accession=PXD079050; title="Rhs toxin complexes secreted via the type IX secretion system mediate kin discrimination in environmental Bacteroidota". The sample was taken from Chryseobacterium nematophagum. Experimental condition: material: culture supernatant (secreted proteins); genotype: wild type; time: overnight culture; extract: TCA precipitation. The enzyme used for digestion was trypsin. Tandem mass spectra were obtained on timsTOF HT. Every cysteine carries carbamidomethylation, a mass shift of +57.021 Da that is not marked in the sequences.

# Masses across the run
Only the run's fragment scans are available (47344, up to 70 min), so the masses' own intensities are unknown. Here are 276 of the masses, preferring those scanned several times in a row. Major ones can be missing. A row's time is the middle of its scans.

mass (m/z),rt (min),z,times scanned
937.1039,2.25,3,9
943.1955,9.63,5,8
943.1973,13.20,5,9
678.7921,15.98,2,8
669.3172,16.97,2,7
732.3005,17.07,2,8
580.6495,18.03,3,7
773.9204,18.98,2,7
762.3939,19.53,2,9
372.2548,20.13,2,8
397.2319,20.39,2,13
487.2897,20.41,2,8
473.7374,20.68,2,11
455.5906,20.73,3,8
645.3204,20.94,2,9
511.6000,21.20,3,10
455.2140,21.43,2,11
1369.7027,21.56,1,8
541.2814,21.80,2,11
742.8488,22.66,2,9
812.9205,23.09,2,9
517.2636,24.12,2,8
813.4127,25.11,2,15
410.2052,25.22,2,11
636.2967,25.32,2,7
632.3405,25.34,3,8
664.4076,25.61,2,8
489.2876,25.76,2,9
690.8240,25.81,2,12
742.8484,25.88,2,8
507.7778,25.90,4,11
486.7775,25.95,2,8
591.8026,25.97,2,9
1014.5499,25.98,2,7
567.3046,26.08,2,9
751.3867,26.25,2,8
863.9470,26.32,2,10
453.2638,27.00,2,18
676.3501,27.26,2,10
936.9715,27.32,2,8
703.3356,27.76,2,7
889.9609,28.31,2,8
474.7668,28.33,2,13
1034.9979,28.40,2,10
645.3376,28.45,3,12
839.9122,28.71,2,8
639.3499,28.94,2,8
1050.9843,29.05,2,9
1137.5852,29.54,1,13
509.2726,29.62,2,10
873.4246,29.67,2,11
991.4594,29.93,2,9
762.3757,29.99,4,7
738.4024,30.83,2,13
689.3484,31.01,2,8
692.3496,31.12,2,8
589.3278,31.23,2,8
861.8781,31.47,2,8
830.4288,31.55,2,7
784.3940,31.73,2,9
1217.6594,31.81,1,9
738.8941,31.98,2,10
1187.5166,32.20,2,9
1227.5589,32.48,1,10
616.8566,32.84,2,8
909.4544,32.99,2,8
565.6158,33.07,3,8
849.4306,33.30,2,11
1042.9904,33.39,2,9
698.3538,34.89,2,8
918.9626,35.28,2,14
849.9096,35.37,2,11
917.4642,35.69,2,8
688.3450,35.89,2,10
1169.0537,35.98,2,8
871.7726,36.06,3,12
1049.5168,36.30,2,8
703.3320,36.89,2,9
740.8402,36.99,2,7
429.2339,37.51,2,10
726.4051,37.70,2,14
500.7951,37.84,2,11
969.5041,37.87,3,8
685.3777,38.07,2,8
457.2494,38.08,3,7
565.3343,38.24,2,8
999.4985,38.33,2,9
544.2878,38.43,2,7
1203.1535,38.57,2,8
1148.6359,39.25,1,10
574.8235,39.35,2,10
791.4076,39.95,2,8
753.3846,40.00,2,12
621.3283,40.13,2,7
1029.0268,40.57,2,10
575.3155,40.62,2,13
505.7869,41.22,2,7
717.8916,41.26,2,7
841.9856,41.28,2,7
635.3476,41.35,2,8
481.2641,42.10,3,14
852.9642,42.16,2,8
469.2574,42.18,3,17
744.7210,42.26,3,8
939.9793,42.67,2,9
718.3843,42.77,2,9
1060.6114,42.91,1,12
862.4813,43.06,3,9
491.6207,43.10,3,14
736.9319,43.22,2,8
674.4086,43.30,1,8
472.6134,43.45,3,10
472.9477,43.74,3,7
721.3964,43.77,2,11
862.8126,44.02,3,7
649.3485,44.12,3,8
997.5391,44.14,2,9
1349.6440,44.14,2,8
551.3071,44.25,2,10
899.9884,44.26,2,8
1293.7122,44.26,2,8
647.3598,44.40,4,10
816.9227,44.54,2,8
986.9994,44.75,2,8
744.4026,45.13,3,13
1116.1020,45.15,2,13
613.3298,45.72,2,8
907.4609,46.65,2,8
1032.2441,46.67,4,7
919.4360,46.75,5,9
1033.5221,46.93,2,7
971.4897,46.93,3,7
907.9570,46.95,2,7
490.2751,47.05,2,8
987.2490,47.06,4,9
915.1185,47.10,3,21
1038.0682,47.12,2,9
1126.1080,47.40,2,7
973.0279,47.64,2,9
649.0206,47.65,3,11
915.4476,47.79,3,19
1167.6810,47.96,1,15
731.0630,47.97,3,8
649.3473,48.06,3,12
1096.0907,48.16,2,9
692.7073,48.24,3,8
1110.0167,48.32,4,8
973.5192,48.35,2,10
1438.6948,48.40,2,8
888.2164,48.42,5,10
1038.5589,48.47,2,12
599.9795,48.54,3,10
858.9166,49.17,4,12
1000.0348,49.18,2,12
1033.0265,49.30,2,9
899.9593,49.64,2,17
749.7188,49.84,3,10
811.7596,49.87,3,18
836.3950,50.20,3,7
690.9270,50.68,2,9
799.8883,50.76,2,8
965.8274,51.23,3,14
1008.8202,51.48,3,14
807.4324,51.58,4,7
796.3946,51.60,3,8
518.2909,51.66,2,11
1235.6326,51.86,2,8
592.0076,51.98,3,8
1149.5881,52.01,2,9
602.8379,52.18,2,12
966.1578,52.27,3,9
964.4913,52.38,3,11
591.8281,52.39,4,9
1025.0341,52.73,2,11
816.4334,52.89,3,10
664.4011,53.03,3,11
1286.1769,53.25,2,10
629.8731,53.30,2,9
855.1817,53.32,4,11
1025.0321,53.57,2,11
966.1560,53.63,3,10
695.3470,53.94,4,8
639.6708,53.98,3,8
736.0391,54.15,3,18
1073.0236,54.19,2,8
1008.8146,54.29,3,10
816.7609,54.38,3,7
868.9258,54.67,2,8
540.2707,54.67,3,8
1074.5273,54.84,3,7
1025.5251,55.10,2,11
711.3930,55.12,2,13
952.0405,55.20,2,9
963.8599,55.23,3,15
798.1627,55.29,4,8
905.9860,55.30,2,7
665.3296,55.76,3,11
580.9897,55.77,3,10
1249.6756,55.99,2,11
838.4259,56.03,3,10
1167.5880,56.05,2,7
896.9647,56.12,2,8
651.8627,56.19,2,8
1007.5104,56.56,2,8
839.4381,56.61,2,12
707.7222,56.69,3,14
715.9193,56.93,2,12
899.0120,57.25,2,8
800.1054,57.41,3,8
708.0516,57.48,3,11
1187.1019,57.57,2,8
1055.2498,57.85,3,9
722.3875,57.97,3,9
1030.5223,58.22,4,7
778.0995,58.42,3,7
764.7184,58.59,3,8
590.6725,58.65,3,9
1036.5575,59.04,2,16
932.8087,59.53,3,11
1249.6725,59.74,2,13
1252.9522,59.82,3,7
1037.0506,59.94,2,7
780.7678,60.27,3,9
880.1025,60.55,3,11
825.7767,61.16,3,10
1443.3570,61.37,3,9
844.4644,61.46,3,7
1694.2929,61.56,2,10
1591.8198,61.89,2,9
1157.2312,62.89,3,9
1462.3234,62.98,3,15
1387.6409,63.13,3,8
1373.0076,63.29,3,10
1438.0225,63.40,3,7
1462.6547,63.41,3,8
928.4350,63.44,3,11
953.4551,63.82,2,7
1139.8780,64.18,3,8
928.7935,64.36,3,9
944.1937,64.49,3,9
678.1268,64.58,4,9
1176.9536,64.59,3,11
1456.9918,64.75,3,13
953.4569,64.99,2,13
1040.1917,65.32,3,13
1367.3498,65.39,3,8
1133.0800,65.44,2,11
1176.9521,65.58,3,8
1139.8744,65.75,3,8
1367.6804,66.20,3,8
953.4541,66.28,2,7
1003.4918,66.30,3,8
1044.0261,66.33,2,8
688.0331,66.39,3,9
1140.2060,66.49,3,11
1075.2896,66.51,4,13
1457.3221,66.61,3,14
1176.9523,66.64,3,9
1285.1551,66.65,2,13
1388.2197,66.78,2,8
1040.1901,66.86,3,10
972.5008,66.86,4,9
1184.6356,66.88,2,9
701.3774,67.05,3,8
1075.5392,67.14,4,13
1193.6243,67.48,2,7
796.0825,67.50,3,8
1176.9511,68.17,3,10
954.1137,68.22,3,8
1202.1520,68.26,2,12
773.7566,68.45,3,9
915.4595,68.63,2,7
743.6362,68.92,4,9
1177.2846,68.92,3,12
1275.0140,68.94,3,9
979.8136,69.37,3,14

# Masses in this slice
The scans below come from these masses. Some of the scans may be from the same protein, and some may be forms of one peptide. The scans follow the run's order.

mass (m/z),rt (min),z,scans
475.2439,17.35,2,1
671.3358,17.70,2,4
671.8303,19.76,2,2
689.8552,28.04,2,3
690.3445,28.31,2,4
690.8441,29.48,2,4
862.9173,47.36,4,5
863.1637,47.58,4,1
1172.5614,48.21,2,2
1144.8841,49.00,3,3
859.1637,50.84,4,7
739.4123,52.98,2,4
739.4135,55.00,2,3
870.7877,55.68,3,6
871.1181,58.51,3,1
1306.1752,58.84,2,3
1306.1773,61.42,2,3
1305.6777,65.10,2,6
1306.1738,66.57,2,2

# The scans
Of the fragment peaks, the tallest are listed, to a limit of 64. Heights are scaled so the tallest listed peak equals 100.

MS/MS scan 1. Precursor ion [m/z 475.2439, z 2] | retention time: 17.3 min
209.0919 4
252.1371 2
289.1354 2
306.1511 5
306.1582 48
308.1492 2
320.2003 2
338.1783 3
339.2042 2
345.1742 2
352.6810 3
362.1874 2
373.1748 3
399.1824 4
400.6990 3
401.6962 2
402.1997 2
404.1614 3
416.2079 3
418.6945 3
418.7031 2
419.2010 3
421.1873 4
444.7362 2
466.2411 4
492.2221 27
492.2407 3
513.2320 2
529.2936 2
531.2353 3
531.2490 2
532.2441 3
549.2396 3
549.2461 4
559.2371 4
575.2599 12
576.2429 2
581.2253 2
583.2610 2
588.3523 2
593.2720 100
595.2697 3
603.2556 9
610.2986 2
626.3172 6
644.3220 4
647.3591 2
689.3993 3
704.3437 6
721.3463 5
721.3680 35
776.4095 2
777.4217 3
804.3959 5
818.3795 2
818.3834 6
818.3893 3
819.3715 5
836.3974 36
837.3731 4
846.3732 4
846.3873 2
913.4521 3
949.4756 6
Sequences that fit:
1. LN[+0.9840]KTADMR, probability 99%
Assignments:
289.1354 → y2-NH3
306.1582 → y2
339.2042 → b3-H2O
404.1614 → y3-NH3
418.7031 → y7^2+
421.1873 → y3
466.2411 → precursor-H2O^2+
492.2221 → y4
529.2936 → b5
575.2599 → y5-H2O
576.2429 → y5-NH3
593.2720 → y5
626.3172 → b6-H2O
644.3220 → b6
704.3437 → y6-NH3
721.3680 → y6
818.3834 → y7-H2O
819.3715 → y7-NH3
836.3974 → y7
949.4756 → precursor

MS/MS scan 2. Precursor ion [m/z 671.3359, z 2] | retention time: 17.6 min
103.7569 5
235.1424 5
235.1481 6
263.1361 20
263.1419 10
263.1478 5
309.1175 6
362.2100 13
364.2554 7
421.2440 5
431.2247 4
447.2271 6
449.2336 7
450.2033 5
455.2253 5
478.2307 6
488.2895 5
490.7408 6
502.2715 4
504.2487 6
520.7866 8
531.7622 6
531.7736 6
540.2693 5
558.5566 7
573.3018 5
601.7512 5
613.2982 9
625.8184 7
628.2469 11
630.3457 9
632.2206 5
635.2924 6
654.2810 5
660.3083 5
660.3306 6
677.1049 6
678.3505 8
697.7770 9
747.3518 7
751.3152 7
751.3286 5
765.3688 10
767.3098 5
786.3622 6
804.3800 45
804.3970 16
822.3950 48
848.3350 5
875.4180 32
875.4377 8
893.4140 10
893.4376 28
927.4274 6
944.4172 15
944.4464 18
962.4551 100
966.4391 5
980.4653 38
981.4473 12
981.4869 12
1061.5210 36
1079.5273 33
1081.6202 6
Sequences that fit:
1. VYVSAGSSTNQTK, probability 99%
Assignments:
235.1424 → a2
263.1419 → b2
362.2100 → b3
421.2440 → a4
431.2247 → b4-H2O
447.2271 → y9^2+
449.2336 → b4
490.7408 → y10^2+
502.2715 → b5-H2O
531.7622 → y11-NH3^2+
540.2693 → y11^2+
573.3018 → y5-H2O
613.2982 → y12-NH3^2+
660.3306 → y6-H2O
678.3505 → y6
747.3518 → y7-H2O
765.3688 → y7
804.3800 → y8-H2O
822.3950 → y8
875.4180 → y9-H2O
893.4376 → y9
962.4551 → y10-H2O
966.4391 → b10
980.4653 → y10
1061.5210 → y11-H2O
1079.5273 → y11

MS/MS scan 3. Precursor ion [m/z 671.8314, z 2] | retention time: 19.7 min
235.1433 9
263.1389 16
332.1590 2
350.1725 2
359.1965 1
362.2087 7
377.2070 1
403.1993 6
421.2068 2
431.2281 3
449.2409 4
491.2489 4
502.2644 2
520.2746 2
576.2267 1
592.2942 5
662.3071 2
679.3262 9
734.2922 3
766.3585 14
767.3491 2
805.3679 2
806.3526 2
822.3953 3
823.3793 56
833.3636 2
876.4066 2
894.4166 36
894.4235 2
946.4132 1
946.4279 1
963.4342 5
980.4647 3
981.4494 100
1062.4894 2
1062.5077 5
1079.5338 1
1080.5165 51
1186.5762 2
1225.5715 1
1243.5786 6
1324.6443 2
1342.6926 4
Relative to scan 2, this peptide measures about 0.99 Da heavier. The peaks in common include that scan's b2, b3 and b4. Shifted by that mass: scan 2's y6 to 679.3262, y7 to 766.3585, y8 to 823.3793, y9 to 894.4166, y10 to 981.4494.
Sequences that fit:
1. VYVSAGSSTNQ[+0.9840]TK, probability 85%
2. VYVSAGSSTN[+0.9840]QTK, probability 10%
Too few site-determining ions to place the modification firmly.
Assignments, taking the likeliest candidate:
235.1433 → a2
263.1389 → b2
332.1590 → int YVS-H2O
350.1725 → int YVS
359.1965 → y3-H2O
362.2087 → b3
377.2070 → y3
421.2068 → int YVSA
431.2281 → b4-H2O
449.2409 → b4
491.2489 → y4
502.2644 → b5-H2O
520.2746 → b5
592.2942 → y5
679.3262 → y6
766.3585 → y7
805.3679 → y8-H2O
806.3526 → y8-NH3
823.3793 → y8
876.4066 → y9-H2O
894.4166 → y9
963.4342 → y10-H2O
981.4494 → y10
1062.5077 → y11-H2O
1080.5165 → y11
1225.5715 → y12-H2O
1243.5786 → y12

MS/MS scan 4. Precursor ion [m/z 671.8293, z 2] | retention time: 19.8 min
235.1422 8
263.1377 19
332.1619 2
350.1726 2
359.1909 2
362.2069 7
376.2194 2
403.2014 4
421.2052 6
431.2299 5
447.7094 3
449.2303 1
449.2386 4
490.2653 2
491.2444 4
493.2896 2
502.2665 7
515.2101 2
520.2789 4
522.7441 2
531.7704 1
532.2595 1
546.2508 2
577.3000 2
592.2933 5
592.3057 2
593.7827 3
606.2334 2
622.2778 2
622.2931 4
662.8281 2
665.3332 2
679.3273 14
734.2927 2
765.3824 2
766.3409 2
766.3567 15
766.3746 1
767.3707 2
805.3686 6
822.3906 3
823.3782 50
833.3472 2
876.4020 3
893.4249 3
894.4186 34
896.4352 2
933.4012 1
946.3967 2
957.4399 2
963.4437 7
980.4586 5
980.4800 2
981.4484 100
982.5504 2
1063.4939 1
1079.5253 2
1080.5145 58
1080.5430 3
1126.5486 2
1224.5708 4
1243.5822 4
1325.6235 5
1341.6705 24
The same precursor as scan 3 and at about the same time. A modification may sit on another residue here, which would move the fragments between the two sites. Recurring here: scan 3's y5, y6, y7, y8, y9, y10, y11 and y12.
Sequences that fit:
1. VYVSAGSSTN[+0.9840]QTK, probability 90%
2. VYVSAGSSTNQ[+0.9840]TK, probability 5%
Too few site-determining ions to place the modification firmly.
Assignments, taking the likeliest candidate:
235.1422 → a2
263.1377 → b2
332.1619 → int YVS-H2O
350.1726 → int YVS
359.1909 → y3-NH3
362.2069 → b3
376.2194 → y3
421.2052 → int YVSA
431.2299 → b4-H2O
447.7094 → y9^2+
449.2386 → b4
491.2444 → y4
502.2665 → b5-H2O
520.2789 → b5
577.3000 → b6
592.2933 → y5
622.2931 → y12^2+
662.8281 → precursor-H2O^2+
679.3273 → y6
766.3567 → y7
805.3686 → y8-H2O
823.3782 → y8
876.4020 → y9-H2O
894.4186 → y9
963.4437 → y10-H2O
981.4484 → y10
1063.4939 → y11-NH3
1080.5145 → y11
1243.5822 → y12

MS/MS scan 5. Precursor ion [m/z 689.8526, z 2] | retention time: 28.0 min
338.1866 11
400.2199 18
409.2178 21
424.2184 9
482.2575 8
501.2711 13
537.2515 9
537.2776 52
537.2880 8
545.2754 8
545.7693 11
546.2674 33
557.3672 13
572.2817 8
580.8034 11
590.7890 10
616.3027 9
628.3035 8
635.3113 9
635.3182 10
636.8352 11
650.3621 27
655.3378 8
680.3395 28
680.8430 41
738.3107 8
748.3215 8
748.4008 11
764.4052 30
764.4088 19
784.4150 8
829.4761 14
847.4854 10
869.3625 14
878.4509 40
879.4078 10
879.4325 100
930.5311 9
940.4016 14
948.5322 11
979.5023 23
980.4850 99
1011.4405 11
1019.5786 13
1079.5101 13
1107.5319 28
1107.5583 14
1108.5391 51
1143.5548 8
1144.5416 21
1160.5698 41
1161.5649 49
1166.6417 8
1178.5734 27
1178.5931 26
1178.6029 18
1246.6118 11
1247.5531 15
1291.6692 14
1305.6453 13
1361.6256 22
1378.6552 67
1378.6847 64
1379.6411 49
Sequences that fit:
1. SLAQTNNIQAYR, probability 99%
Assignments:
338.1866 → y2
400.2199 → b4
409.2178 → y3
501.2711 → b5
537.2776 → y4
545.2754 → y9-H2O^2+
545.7693 → y9-NH3^2+
580.8034 → y10-H2O^2+
650.3621 → y5
680.8430 → precursor-H2O^2+
764.4052 → y6
878.4509 → y7
979.5023 → y8
1107.5583 → y9
1160.5698 → y10-H2O
1161.5649 → y10-NH3
1178.5931 → y10
1291.6692 → y11

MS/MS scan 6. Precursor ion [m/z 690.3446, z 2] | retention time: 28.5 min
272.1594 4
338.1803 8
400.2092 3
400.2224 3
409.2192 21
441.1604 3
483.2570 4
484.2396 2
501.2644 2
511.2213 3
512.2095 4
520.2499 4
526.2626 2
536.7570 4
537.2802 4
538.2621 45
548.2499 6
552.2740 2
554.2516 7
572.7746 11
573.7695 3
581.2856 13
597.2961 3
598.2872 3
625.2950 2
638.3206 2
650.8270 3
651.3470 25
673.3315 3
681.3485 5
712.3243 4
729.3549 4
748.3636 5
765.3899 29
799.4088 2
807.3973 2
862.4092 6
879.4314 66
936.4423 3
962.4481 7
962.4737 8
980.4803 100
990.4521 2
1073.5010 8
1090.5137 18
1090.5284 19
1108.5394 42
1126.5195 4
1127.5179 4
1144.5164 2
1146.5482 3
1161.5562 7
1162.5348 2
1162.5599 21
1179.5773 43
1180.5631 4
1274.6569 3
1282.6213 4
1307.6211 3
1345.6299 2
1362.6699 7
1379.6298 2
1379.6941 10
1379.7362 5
Compared with scan 5, the neutral mass is about 0.98 Da heavier. Shared peaks include that scan's b4, b5, y2 and y3. Moved by the same mass: scan 5's y4 to 538.2621, y5 to 651.3470, y6 to 765.3899, y7 to 879.4314, y8 to 980.4803.
Sequences that fit:
1. SLAQTNNIQ[+0.9840]AYR, probability 99%
Assignments:
272.1594 → b3
338.1803 → y2
400.2224 → b4
409.2192 → y3
483.2570 → b5-H2O
484.2396 → b5-NH3
501.2644 → b5
520.2499 → y4-H2O
538.2621 → y4
581.2856 → y10-H2O^2+
597.2961 → b6-H2O
598.2872 → b6-NH3
638.3206 → y11-NH3^2+
651.3470 → y5
681.3485 → precursor-H2O^2+
712.3243 → b7-NH3
729.3549 → b7
748.3636 → y6-NH3
765.3899 → y6
862.4092 → y7-NH3
879.4314 → y7
962.4737 → y8-H2O
980.4803 → y8
1090.5284 → y9-H2O
1108.5394 → y9
1161.5562 → y10-H2O
1162.5599 → y10-NH3
1179.5773 → y10
1274.6569 → y11-H2O
1379.6941 → precursor

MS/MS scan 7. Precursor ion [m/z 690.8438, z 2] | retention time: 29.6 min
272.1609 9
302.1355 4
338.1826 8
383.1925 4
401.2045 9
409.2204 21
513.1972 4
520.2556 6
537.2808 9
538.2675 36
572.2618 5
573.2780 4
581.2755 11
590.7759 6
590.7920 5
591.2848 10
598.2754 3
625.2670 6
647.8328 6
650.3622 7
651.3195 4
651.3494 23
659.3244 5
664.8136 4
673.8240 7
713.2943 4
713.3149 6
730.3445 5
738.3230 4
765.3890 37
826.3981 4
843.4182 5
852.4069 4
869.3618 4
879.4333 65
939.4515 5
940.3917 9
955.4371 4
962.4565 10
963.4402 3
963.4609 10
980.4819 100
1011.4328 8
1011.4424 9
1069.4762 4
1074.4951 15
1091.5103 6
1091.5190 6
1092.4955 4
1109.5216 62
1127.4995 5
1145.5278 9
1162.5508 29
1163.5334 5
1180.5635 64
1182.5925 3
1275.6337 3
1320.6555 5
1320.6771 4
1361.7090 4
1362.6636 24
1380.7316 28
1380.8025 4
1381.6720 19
Relative to scan 6, the neutral mass is about 1.00 Da heavier. The peaks in common include that scan's b3, y2, y3, y4, y5, y6, y7 and y8. Shifted by that mass: scan 6's b7 to 730.3445, y9 to 1109.5216, y10 to 1180.5635.
Sequences that fit:
1. SLAQ[+0.9840]TNNIQ[+0.9840]AYR, probability 99%
Assignments:
272.1609 → b3
302.1355 → int AQ[+0.9840]T
338.1826 → y2
401.2045 → b4
409.2204 → y3
520.2556 → y4-H2O
538.2675 → y4
651.3494 → y5
713.3149 → b7-NH3
730.3445 → b7
765.3890 → y6
826.3981 → b8-NH3
843.4182 → b8
879.4333 → y7
955.4371 → b9-NH3
963.4609 → y8-NH3
980.4819 → y8
1091.5103 → y9-H2O
1092.4955 → y9-NH3
1109.5216 → y9
1162.5508 → y10-H2O
1163.5334 → y10-NH3
1180.5635 → y10
1275.6337 → y11-H2O

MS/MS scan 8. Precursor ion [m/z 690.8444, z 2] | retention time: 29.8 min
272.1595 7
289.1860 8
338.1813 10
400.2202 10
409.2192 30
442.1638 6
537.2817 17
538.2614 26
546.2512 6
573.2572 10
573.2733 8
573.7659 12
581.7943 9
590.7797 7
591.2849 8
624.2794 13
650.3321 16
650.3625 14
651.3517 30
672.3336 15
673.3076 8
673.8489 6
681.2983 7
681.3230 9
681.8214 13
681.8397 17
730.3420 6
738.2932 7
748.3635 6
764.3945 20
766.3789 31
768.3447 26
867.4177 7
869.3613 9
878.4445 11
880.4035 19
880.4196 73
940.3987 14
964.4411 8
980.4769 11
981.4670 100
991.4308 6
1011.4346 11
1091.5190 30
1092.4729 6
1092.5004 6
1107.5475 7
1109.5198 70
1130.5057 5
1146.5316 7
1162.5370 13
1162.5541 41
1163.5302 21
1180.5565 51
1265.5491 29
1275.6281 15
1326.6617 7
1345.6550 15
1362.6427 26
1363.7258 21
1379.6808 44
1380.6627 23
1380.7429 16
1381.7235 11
The same precursor as scan 7 and at about the same time. A modification may sit on another residue here, which would move the fragments between the two sites. Shared peaks include that scan's b3, b7, y2, y3, y4, y5, y9 and y10.
Sequences that fit:
1. SLAQTNN[+0.9840]IQ[+0.9840]AYR, probability 95%
Assignments:
272.1595 → b3
338.1813 → y2
400.2202 → b4
409.2192 → y3
538.2614 → y4
546.2512 → y9-H2O^2+
590.7797 → y10^2+
591.2849 → y10^2+ 13C
651.3517 → y5
681.8397 → precursor-H2O^2+
730.3420 → b7
766.3789 → y6
880.4196 → y7
964.4411 → y8-NH3
981.4670 → y8
1091.5190 → y9-H2O
1092.5004 → y9-NH3
1109.5198 → y9
1162.5541 → y10-H2O
1163.5302 → y10-NH3
1180.5565 → y10
1275.6281 → y11-H2O

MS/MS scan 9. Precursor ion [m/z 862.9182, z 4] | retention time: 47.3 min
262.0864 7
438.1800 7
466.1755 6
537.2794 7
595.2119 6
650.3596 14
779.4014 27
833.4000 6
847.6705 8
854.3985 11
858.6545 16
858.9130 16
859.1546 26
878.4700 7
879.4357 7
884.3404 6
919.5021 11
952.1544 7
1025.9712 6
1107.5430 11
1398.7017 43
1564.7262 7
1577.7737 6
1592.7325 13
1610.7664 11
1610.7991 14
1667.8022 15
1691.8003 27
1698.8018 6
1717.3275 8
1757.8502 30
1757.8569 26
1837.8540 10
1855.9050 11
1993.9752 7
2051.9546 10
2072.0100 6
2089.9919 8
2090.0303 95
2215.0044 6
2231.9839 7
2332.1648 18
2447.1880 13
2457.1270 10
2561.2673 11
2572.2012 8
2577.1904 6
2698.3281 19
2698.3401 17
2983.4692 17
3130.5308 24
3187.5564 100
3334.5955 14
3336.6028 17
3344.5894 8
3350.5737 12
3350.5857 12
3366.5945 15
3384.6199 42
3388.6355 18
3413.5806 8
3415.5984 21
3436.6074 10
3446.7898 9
Sequences that fit:
1. NM[+15.9949]GFEGVHLDIEPHVFPDYKDNVELYAQR, probability 99%
Assignments:
262.0864 → b2
438.1800 → a4
466.1755 → b4
537.2794 → y4
595.2119 → b5
650.3596 → y5
779.4014 → y6
858.6545 → precursor-NH3^4+
858.9130 → precursor-NH3^4+ 13C
878.4700 → y7
879.4357 → y14^2+
952.1544 → y24^3+
1025.9712 → b18^2+
1107.5430 → y9
1398.7017 → y11
1564.7262 → b27-H2O^2+
1592.7325 → b14
1610.7664 → y13
1667.8022 → y28^2+
1691.8003 → b15
1757.8502 → y14
1993.9752 → y16
2457.1270 → b21
2561.2673 → y21
2698.3281 → y22
2983.4692 → y25
3130.5308 → y26
3187.5564 → y27
3334.5955 → y28

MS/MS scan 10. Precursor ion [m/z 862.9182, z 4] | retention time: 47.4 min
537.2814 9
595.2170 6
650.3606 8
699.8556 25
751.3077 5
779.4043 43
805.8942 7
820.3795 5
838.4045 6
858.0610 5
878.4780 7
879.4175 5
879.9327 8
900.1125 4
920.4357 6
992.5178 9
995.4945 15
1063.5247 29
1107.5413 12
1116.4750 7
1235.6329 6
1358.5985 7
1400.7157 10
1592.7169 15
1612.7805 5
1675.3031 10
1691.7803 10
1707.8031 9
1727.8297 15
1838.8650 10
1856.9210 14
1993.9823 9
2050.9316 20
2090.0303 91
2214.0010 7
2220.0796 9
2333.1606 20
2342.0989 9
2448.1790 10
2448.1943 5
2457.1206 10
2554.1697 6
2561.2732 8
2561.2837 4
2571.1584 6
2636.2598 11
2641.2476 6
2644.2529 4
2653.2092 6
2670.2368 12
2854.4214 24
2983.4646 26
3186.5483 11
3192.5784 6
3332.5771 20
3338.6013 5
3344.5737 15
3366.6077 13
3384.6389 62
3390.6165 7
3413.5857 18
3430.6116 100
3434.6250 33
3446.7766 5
The same precursor as scan 9 and at about the same time. Shared peaks include scan 9's y5, y6, y7, y9, y14^2+, y16, y21 and y25.
Sequences that fit:
1. NM[+15.9949]GFEGVHLDIEPHVFPDYKDNVELYAQR, probability 99%
Assignments:
537.2814 → y4
595.2170 → b5
650.3606 → y5
699.8556 → y11^2+
751.3077 → b7
779.4043 → y6
805.8942 → y13^2+
878.4780 → y7
879.4175 → y14^2+
900.1125 → y22^3+
992.5178 → y8
1107.5413 → y9
1116.4750 → b10
1235.6329 → y10
1358.5985 → b12
1592.7169 → b14
1691.7803 → b15
1838.8650 → b16
1856.9210 → y15
1993.9823 → y16
2050.9316 → b18
2214.0010 → b19
2220.0796 → y18
2333.1606 → y19
2342.0989 → b20
2448.1790 → y20
2457.1206 → b21
2561.2732 → y21
2571.1584 → b22
2653.2092 → b23-NH3
2670.2368 → b23
2854.4214 → y24
2983.4646 → y25

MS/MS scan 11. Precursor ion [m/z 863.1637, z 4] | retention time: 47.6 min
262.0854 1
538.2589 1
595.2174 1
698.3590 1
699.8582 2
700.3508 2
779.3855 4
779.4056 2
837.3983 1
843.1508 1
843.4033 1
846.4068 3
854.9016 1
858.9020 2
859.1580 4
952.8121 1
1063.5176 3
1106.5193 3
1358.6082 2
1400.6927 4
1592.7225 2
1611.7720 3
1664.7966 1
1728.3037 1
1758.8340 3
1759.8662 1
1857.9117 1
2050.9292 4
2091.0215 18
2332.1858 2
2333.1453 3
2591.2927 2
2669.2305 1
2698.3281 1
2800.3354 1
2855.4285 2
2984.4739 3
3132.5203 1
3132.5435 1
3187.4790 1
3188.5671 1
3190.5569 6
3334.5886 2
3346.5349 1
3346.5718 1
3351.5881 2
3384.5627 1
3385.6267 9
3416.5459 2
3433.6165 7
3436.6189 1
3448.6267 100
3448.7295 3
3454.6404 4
Sequences that fit:
1. NM[+15.9949]GFEGVHLDIEPHVFPDYKDN[+0.9840]VELYAQR, probability 40%
2. NM[+15.9949]GFEGVHLDIEPHVFPDYKDNVELYAQ[+0.9840]R, probability 30%
3. NM[+15.9949]GFEGVHLDIEPHVFPDYKDNVELYAQR picked at isotope +1, probability 10%
Assignments, taking the likeliest candidate:
262.0854 → b2
595.2174 → b5
700.3508 → y11^2+
779.4056 → y6
837.3983 → b15-H2O^2+
846.4068 → b15^2+
858.9020 → precursor-NH3^4+
859.1580 → precursor-NH3^4+ 13C
1063.5176 → y27^3+
1358.6082 → b12
1592.7225 → b14
1611.7720 → y13
1758.8340 → y14
1857.9117 → y15
2050.9292 → b18
2855.4285 → y24
2984.4739 → y25
3188.5671 → y27

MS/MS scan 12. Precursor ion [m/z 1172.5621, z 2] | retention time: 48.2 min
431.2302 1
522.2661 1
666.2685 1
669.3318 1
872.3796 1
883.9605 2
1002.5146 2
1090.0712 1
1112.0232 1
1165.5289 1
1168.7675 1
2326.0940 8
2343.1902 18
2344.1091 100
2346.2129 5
Sequences that fit:
1. NMGFEGVHLDIEPHVFPDYK, probability 60%
Assignments:
522.2661 → y4
669.3318 → y5
872.3796 → b8
1002.5146 → y8
2344.1091 → precursor

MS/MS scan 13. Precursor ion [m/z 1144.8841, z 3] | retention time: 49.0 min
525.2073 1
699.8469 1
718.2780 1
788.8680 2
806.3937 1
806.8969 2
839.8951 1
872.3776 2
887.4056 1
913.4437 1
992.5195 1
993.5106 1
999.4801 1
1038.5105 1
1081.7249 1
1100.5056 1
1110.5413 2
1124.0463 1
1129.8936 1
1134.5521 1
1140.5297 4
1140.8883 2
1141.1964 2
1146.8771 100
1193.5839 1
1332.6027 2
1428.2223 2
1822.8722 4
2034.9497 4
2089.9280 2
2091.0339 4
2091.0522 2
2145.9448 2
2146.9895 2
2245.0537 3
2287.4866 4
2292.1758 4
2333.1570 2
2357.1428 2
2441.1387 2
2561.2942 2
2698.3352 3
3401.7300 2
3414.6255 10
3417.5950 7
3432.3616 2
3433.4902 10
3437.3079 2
Relative to scan 9, the neutral mass is about 16.01 Da lighter. The peaks in common include scan 9's y21 and y22. Moved by the same mass: that scan's b21 to 2441.1387.
Sequences that fit:
1. NMGFEGVHLDIEPHVFPDYKDNVELYAQR, probability 90%
Assignments:
699.8469 → y11^2+
788.8680 → b14^2+
872.3776 → b8
992.5195 → y8
1110.5413 → y18^2+
1822.8722 → b16
2034.9497 → b18
2091.0339 → y17
2333.1570 → y19
2441.1387 → b21
2561.2942 → y21
2698.3352 → y22

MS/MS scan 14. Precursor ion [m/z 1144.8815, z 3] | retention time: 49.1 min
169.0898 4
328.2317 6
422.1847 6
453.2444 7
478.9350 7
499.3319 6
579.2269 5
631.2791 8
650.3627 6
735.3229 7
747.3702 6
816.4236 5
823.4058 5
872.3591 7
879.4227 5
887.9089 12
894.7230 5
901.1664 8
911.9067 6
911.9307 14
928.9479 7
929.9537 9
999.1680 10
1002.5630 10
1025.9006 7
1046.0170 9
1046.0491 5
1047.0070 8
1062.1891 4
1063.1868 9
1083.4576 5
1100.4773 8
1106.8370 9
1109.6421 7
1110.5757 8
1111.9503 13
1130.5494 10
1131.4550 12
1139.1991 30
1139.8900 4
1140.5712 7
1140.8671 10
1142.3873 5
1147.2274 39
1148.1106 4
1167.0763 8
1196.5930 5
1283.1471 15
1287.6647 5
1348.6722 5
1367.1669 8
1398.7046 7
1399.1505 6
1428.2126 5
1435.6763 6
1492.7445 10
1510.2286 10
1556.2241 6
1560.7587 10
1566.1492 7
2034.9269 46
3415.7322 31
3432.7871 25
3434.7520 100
Compared with scan 9, the neutral mass is about 16.02 Da lighter. Recurring here: scan 9's y5, y11 and y14^2+.
Sequences that fit:
1. NMGFEGVHLDIEPHVFPDYKDNVELYAQR, probability 90%
Assignments:
579.2269 → b5
650.3627 → y5
735.3229 → b7
872.3591 → b8
879.4227 → y14^2+
911.9307 → b16^2+
928.9479 → y15^2+
1046.0170 → y17^2+
1063.1868 → y27^3+
1083.4576 → b10-NH3
1100.4773 → b10
1139.1991 → precursor-NH3^3+
1167.0763 → y19^2+
1398.7046 → y11
2034.9269 → b18

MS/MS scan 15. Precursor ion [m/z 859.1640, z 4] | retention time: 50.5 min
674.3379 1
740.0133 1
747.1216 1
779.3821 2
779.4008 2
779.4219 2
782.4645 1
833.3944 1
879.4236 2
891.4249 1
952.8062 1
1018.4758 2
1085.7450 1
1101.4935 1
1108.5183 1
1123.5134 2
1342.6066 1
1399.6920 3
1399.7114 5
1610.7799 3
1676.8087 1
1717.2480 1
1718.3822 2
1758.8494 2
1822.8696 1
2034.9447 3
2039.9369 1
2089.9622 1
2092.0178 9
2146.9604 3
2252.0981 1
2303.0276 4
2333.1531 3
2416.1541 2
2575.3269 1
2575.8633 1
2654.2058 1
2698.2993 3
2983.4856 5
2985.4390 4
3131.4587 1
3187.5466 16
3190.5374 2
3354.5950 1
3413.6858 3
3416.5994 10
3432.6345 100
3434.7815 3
Compared with scan 13, this peptide measures about 1.00 Da heavier. The peaks in common include that scan's b16 and b18. Shifted by that mass: scan 13's y17 to 2092.0178.
Sequences that fit:
1. NMGFEGVHLDIEPHVFPDYKDN[+0.9840]VELYAQR, probability 50%
2. NMGFEGVHLDIEPHVFPDYKDNVELYAQR picked at isotope +1, probability 15%
3. NMGFEGVHLDIEPHVFPDYKDNVELYAQ[+0.9840]R, probability 10%
Assignments, taking the likeliest candidate:
779.4008 → y6
1108.5183 → y9
1342.6066 → b12
1399.6920 → y11
1758.8494 → y14
1822.8696 → b16
2034.9447 → b18
2092.0178 → y17
3131.4587 → b27

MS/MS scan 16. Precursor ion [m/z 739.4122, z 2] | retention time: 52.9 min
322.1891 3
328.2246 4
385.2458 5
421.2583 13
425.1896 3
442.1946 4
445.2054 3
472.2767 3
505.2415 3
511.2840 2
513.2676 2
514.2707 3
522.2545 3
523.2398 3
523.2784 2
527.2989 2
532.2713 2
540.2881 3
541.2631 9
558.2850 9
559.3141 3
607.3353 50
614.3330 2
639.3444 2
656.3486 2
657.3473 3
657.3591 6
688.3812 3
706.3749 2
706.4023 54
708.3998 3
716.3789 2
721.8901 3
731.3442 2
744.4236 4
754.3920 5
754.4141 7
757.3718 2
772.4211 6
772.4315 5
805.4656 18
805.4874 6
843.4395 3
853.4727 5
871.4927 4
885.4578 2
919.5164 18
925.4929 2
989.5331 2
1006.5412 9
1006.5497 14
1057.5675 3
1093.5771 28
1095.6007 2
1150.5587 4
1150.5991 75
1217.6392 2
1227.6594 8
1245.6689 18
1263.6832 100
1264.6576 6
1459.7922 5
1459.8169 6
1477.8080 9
Sequences that fit:
1. TILGSSNVVWVFR, probability 99%
Assignments:
322.1891 → y2
328.2246 → b3
385.2458 → b4
421.2583 → y3
472.2767 → b5
559.3141 → b6
607.3353 → y4
706.4023 → y5
744.4236 → a8
754.4141 → b8-H2O
772.4211 → b8
805.4656 → y6
853.4727 → b9-H2O
871.4927 → b9
919.5164 → y7
989.5331 → y8-NH3
1006.5497 → y8
1057.5675 → b10
1093.5771 → y9
1150.5991 → y10
1245.6689 → y11-H2O
1263.6832 → y11

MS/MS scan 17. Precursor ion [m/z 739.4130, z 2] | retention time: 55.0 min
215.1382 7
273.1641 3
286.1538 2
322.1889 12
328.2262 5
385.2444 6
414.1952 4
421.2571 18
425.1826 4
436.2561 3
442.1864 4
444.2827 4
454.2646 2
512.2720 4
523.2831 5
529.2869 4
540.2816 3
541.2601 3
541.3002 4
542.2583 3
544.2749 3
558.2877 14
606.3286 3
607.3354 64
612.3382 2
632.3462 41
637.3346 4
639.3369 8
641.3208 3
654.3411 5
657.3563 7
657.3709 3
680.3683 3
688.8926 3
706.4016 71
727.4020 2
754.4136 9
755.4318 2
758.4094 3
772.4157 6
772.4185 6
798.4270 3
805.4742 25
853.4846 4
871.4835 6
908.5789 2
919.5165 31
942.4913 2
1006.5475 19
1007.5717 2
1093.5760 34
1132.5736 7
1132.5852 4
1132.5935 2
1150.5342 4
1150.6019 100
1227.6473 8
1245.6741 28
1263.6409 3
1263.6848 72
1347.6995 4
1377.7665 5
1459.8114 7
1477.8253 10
Same precursor as scan 16, but 2 min later. The peaks in common include scan 16's y4, y5, y6, y7, y8, y9, y10 and y11.
Sequences that fit:
1. TILGSSNVVWVFR, probability 99%
Assignments:
215.1382 → b2
286.1538 → int VW
322.1889 → y2
328.2262 → b3
385.2444 → b4
421.2571 → y3
454.2646 → b5-H2O
541.3002 → b6-H2O
607.3354 → y4
632.3462 → y11^2+
680.3683 → y12-NH3^2+
688.8926 → y12^2+
706.4016 → y5
754.4136 → b8-H2O
772.4185 → b8
805.4742 → y6
853.4846 → b9-H2O
871.4835 → b9
919.5165 → y7
1006.5475 → y8
1093.5760 → y9
1132.5935 → y10-H2O
1150.6019 → y10
1245.6741 → y11-H2O
1263.6848 → y11
1477.8253 → precursor

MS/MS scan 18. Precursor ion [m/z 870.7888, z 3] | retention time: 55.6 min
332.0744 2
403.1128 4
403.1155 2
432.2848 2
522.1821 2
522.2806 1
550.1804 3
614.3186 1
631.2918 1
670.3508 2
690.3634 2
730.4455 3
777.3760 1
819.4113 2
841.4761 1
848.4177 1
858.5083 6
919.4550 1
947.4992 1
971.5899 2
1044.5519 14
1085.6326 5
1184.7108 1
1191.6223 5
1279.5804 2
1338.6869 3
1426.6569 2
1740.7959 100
Sequences that fit:
1. LIGENSYAATDSGFVNLQNALIATK, probability 90%
Assignments:
432.2848 → y4
614.3186 → b6
730.4455 → y7
777.3760 → b7
841.4761 → y8-NH3
848.4177 → b8
858.5083 → y8
919.4550 → b9
971.5899 → y9
1085.6326 → y10
1184.7108 → y11
1279.5804 → b13
1426.6569 → b14

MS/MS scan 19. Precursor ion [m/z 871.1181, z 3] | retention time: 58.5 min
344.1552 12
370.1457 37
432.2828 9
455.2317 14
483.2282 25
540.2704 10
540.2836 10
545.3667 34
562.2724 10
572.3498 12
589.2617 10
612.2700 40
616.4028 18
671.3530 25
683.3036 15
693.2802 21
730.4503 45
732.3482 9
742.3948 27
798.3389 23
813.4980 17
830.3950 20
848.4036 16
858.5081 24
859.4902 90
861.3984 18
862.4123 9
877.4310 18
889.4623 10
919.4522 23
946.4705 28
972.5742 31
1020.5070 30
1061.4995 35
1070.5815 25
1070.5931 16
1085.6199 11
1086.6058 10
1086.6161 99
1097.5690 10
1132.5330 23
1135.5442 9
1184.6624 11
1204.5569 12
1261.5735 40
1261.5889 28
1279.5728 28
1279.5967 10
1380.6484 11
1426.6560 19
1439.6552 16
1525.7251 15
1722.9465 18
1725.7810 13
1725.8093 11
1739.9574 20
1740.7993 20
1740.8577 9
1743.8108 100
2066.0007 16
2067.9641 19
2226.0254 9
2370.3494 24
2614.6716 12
Relative to scan 18, this peptide measures about 0.99 Da heavier. Recurring here: scan 18's b8, b9, b13, b14, y4 and y7. Moved by the same mass: that scan's y8 to 859.4902, y9 to 972.5742, y10 to 1086.6161.
Sequences that fit:
1. LIGENSYAATDSGFVNLQ[+0.9840]NALIATK, probability 98%
Assignments:
432.2828 → y4
545.3667 → y5
616.4028 → y6
730.4503 → y7
830.3950 → b8-H2O
848.4036 → b8
859.4902 → y8
919.4522 → b9
972.5742 → y9
1020.5070 → b10
1086.6161 → y10
1135.5442 → b11
1204.5569 → b12-H2O
1261.5735 → b13-H2O
1279.5728 → b13
1426.6560 → b14
1525.7251 → b15

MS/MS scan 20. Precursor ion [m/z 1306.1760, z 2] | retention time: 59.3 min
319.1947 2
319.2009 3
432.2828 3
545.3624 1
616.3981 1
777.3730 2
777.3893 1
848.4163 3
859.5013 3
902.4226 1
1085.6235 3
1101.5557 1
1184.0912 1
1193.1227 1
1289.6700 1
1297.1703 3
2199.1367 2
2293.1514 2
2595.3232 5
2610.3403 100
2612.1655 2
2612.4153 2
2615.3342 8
Sequences that fit:
1. LIGENSYAATDSGFVNLQNALIATK picked at isotope +1, probability 80%
Assignments:
319.1947 → y3
432.2828 → y4
545.3624 → y5
616.3981 → y6
777.3730 → b7
848.4163 → b8
902.4226 → b9-NH3
1085.6235 → y10
2610.3403 → precursor

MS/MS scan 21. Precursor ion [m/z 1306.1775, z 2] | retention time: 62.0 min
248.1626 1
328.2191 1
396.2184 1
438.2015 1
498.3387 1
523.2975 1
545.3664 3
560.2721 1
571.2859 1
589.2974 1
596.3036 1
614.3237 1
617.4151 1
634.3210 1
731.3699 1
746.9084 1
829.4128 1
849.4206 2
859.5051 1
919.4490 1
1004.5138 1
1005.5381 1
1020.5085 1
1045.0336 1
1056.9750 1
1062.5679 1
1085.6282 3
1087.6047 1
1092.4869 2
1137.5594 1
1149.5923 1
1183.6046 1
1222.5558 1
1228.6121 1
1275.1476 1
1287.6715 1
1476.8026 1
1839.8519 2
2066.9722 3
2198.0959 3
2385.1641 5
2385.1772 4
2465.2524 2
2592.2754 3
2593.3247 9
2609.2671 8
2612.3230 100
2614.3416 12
Sequences that fit:
1. LIGENSYAATDSGFVNLQ[+0.9840]NALIATK, probability 45%
2. LIGENSYAATDSGFVNLQN[+0.9840]ALIATK, probability 25%
3. LIGENSYAATDSGFVNLQNALIATK picked at isotope +1, probability 5%
4. LIGENSYAATDSGFVN[+0.9840]LQNALIATK, probability 5%
Assignments, taking the likeliest candidate:
248.1626 → y2
545.3664 → y5
596.3036 → b6-H2O
614.3237 → b6
859.5051 → y8
919.4490 → b9
1020.5085 → b10
1222.5558 → b12
1476.8026 → y14
2066.9722 → b20
2385.1641 → y23
2465.2524 → b24

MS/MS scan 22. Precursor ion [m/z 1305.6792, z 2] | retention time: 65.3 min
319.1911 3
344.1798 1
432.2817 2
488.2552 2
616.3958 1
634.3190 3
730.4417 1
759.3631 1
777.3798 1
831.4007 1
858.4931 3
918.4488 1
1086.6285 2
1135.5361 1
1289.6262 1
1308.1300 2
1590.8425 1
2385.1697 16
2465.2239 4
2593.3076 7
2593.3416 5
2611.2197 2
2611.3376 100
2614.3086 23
Same neutral mass as scan 18, at another charge, but 10 min later. Shared peaks include that scan's b7, y4, y7 and y8.
Sequences that fit:
1. LIGENSYAATDSGFVNLQNALIATK, probability 90%
Assignments:
432.2817 → y4
616.3958 → y6
730.4417 → y7
759.3631 → b7-H2O
777.3798 → b7
831.4007 → b8-NH3
858.4931 → y8
1135.5361 → b11
1590.8425 → y15

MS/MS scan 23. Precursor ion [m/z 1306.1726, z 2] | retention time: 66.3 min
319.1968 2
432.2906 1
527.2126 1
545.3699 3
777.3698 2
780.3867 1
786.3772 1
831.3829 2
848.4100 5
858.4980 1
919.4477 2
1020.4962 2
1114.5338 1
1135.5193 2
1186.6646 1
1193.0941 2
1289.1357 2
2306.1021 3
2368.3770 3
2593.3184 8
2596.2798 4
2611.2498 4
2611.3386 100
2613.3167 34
Sequences that fit:
1. LIGENSYAATDSGFVNLQNALIATK picked at isotope +1, probability 40%
2. LIGENSYAATDSGFVN[+0.9840]LQNALIATK, probability 40%
Deamidation and a 13C precursor both add about 1 Da.
Assignments, taking the likeliest candidate:
319.1968 → y3
545.3699 → y5
777.3698 → b7
831.3829 → b8-NH3
848.4100 → b8
858.4980 → y8
919.4477 → b9
1020.4962 → b10
1135.5193 → b11

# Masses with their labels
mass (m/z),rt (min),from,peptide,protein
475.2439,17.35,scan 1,LN[+0.9840]KTADMR,Uncharacterized protein (A0A3M7LFK6)
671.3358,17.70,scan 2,VYVSAGSSTNQTK,Uncharacterized protein (A0A3M7LFK6)
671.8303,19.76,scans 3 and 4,VYVSAGSSTN[+0.9840]QTK (site uncertain),Uncharacterized protein (A0A3M7LFK6)
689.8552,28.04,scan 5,SLAQTNNIQAYR,Uncharacterized protein (A0A3M7LFK6)
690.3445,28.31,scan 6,SLAQTNNIQ[+0.9840]AYR,Uncharacterized protein (A0A3M7LFK6)
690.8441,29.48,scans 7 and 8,SLAQ[+0.9840]TNNIQ[+0.9840]AYR,Uncharacterized protein (A0A3M7LFK6)
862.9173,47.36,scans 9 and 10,NM[+15.9949]GFEGVHLDIEPHVFPDYKDNVELYAQR,Uncharacterized protein (A0A3M7LFK6)
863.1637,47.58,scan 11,NM[+15.9949]GFEGVHLDIEPHVFPDYKDN[+0.9840]VELYAQR (only a guess),"Uncharacterized protein (A0A3M7LFK6), if the peptide is right"
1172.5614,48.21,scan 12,NMGFEGVHLDIEPHVFPDYK (uncertain),"Uncharacterized protein (A0A3M7LFK6), if the peptide is right"
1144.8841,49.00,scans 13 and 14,NMGFEGVHLDIEPHVFPDYKDNVELYAQR,Uncharacterized protein (A0A3M7LFK6)
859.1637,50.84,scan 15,NMGFEGVHLDIEPHVFPDYKDN[+0.9840]VELYAQR (uncertain),"Uncharacterized protein (A0A3M7LFK6), if the peptide is right"
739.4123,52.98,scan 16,TILGSSNVVWVFR,Uncharacterized protein (A0A3M7LFK6)
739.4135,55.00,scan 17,TILGSSNVVWVFR,Uncharacterized protein (A0A3M7LFK6)
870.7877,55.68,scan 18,LIGENSYAATDSGFVNLQNALIATK,Uncharacterized protein (A0A3M7LFK6)
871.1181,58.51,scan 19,LIGENSYAATDSGFVNLQ[+0.9840]NALIATK,Uncharacterized protein (A0A3M7LFK6)
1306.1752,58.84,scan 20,LIGENSYAATDSGFVNLQNALIATK picked at isotope +1 (uncertain),"Uncharacterized protein (A0A3M7LFK6), if the peptide is right"
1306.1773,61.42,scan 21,LIGENSYAATDSGFVNLQ[+0.9840]NALIATK (only a guess),"Uncharacterized protein (A0A3M7LFK6), if the peptide is right"
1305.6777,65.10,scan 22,LIGENSYAATDSGFVNLQNALIATK,Uncharacterized protein (A0A3M7LFK6)
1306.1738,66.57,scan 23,LIGENSYAATDSGFVNLQNALIATK picked at isotope +1 (only a guess),"Uncharacterized protein (A0A3M7LFK6), if the peptide is right"

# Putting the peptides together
- Scans 1, 2, 3, 4, 5, 6, 7, 8, 9, 10, 13, 14, 16, 17, 18, 19 and 22: 6 peptides of Uncharacterized protein (D1632_05015, A0A3M7LFK6). These scans cover residues 460-472, 478-543 and 599-619 of its 657 residues. Scans 11, 12, 15, 20, 21 and 23 may belong here too.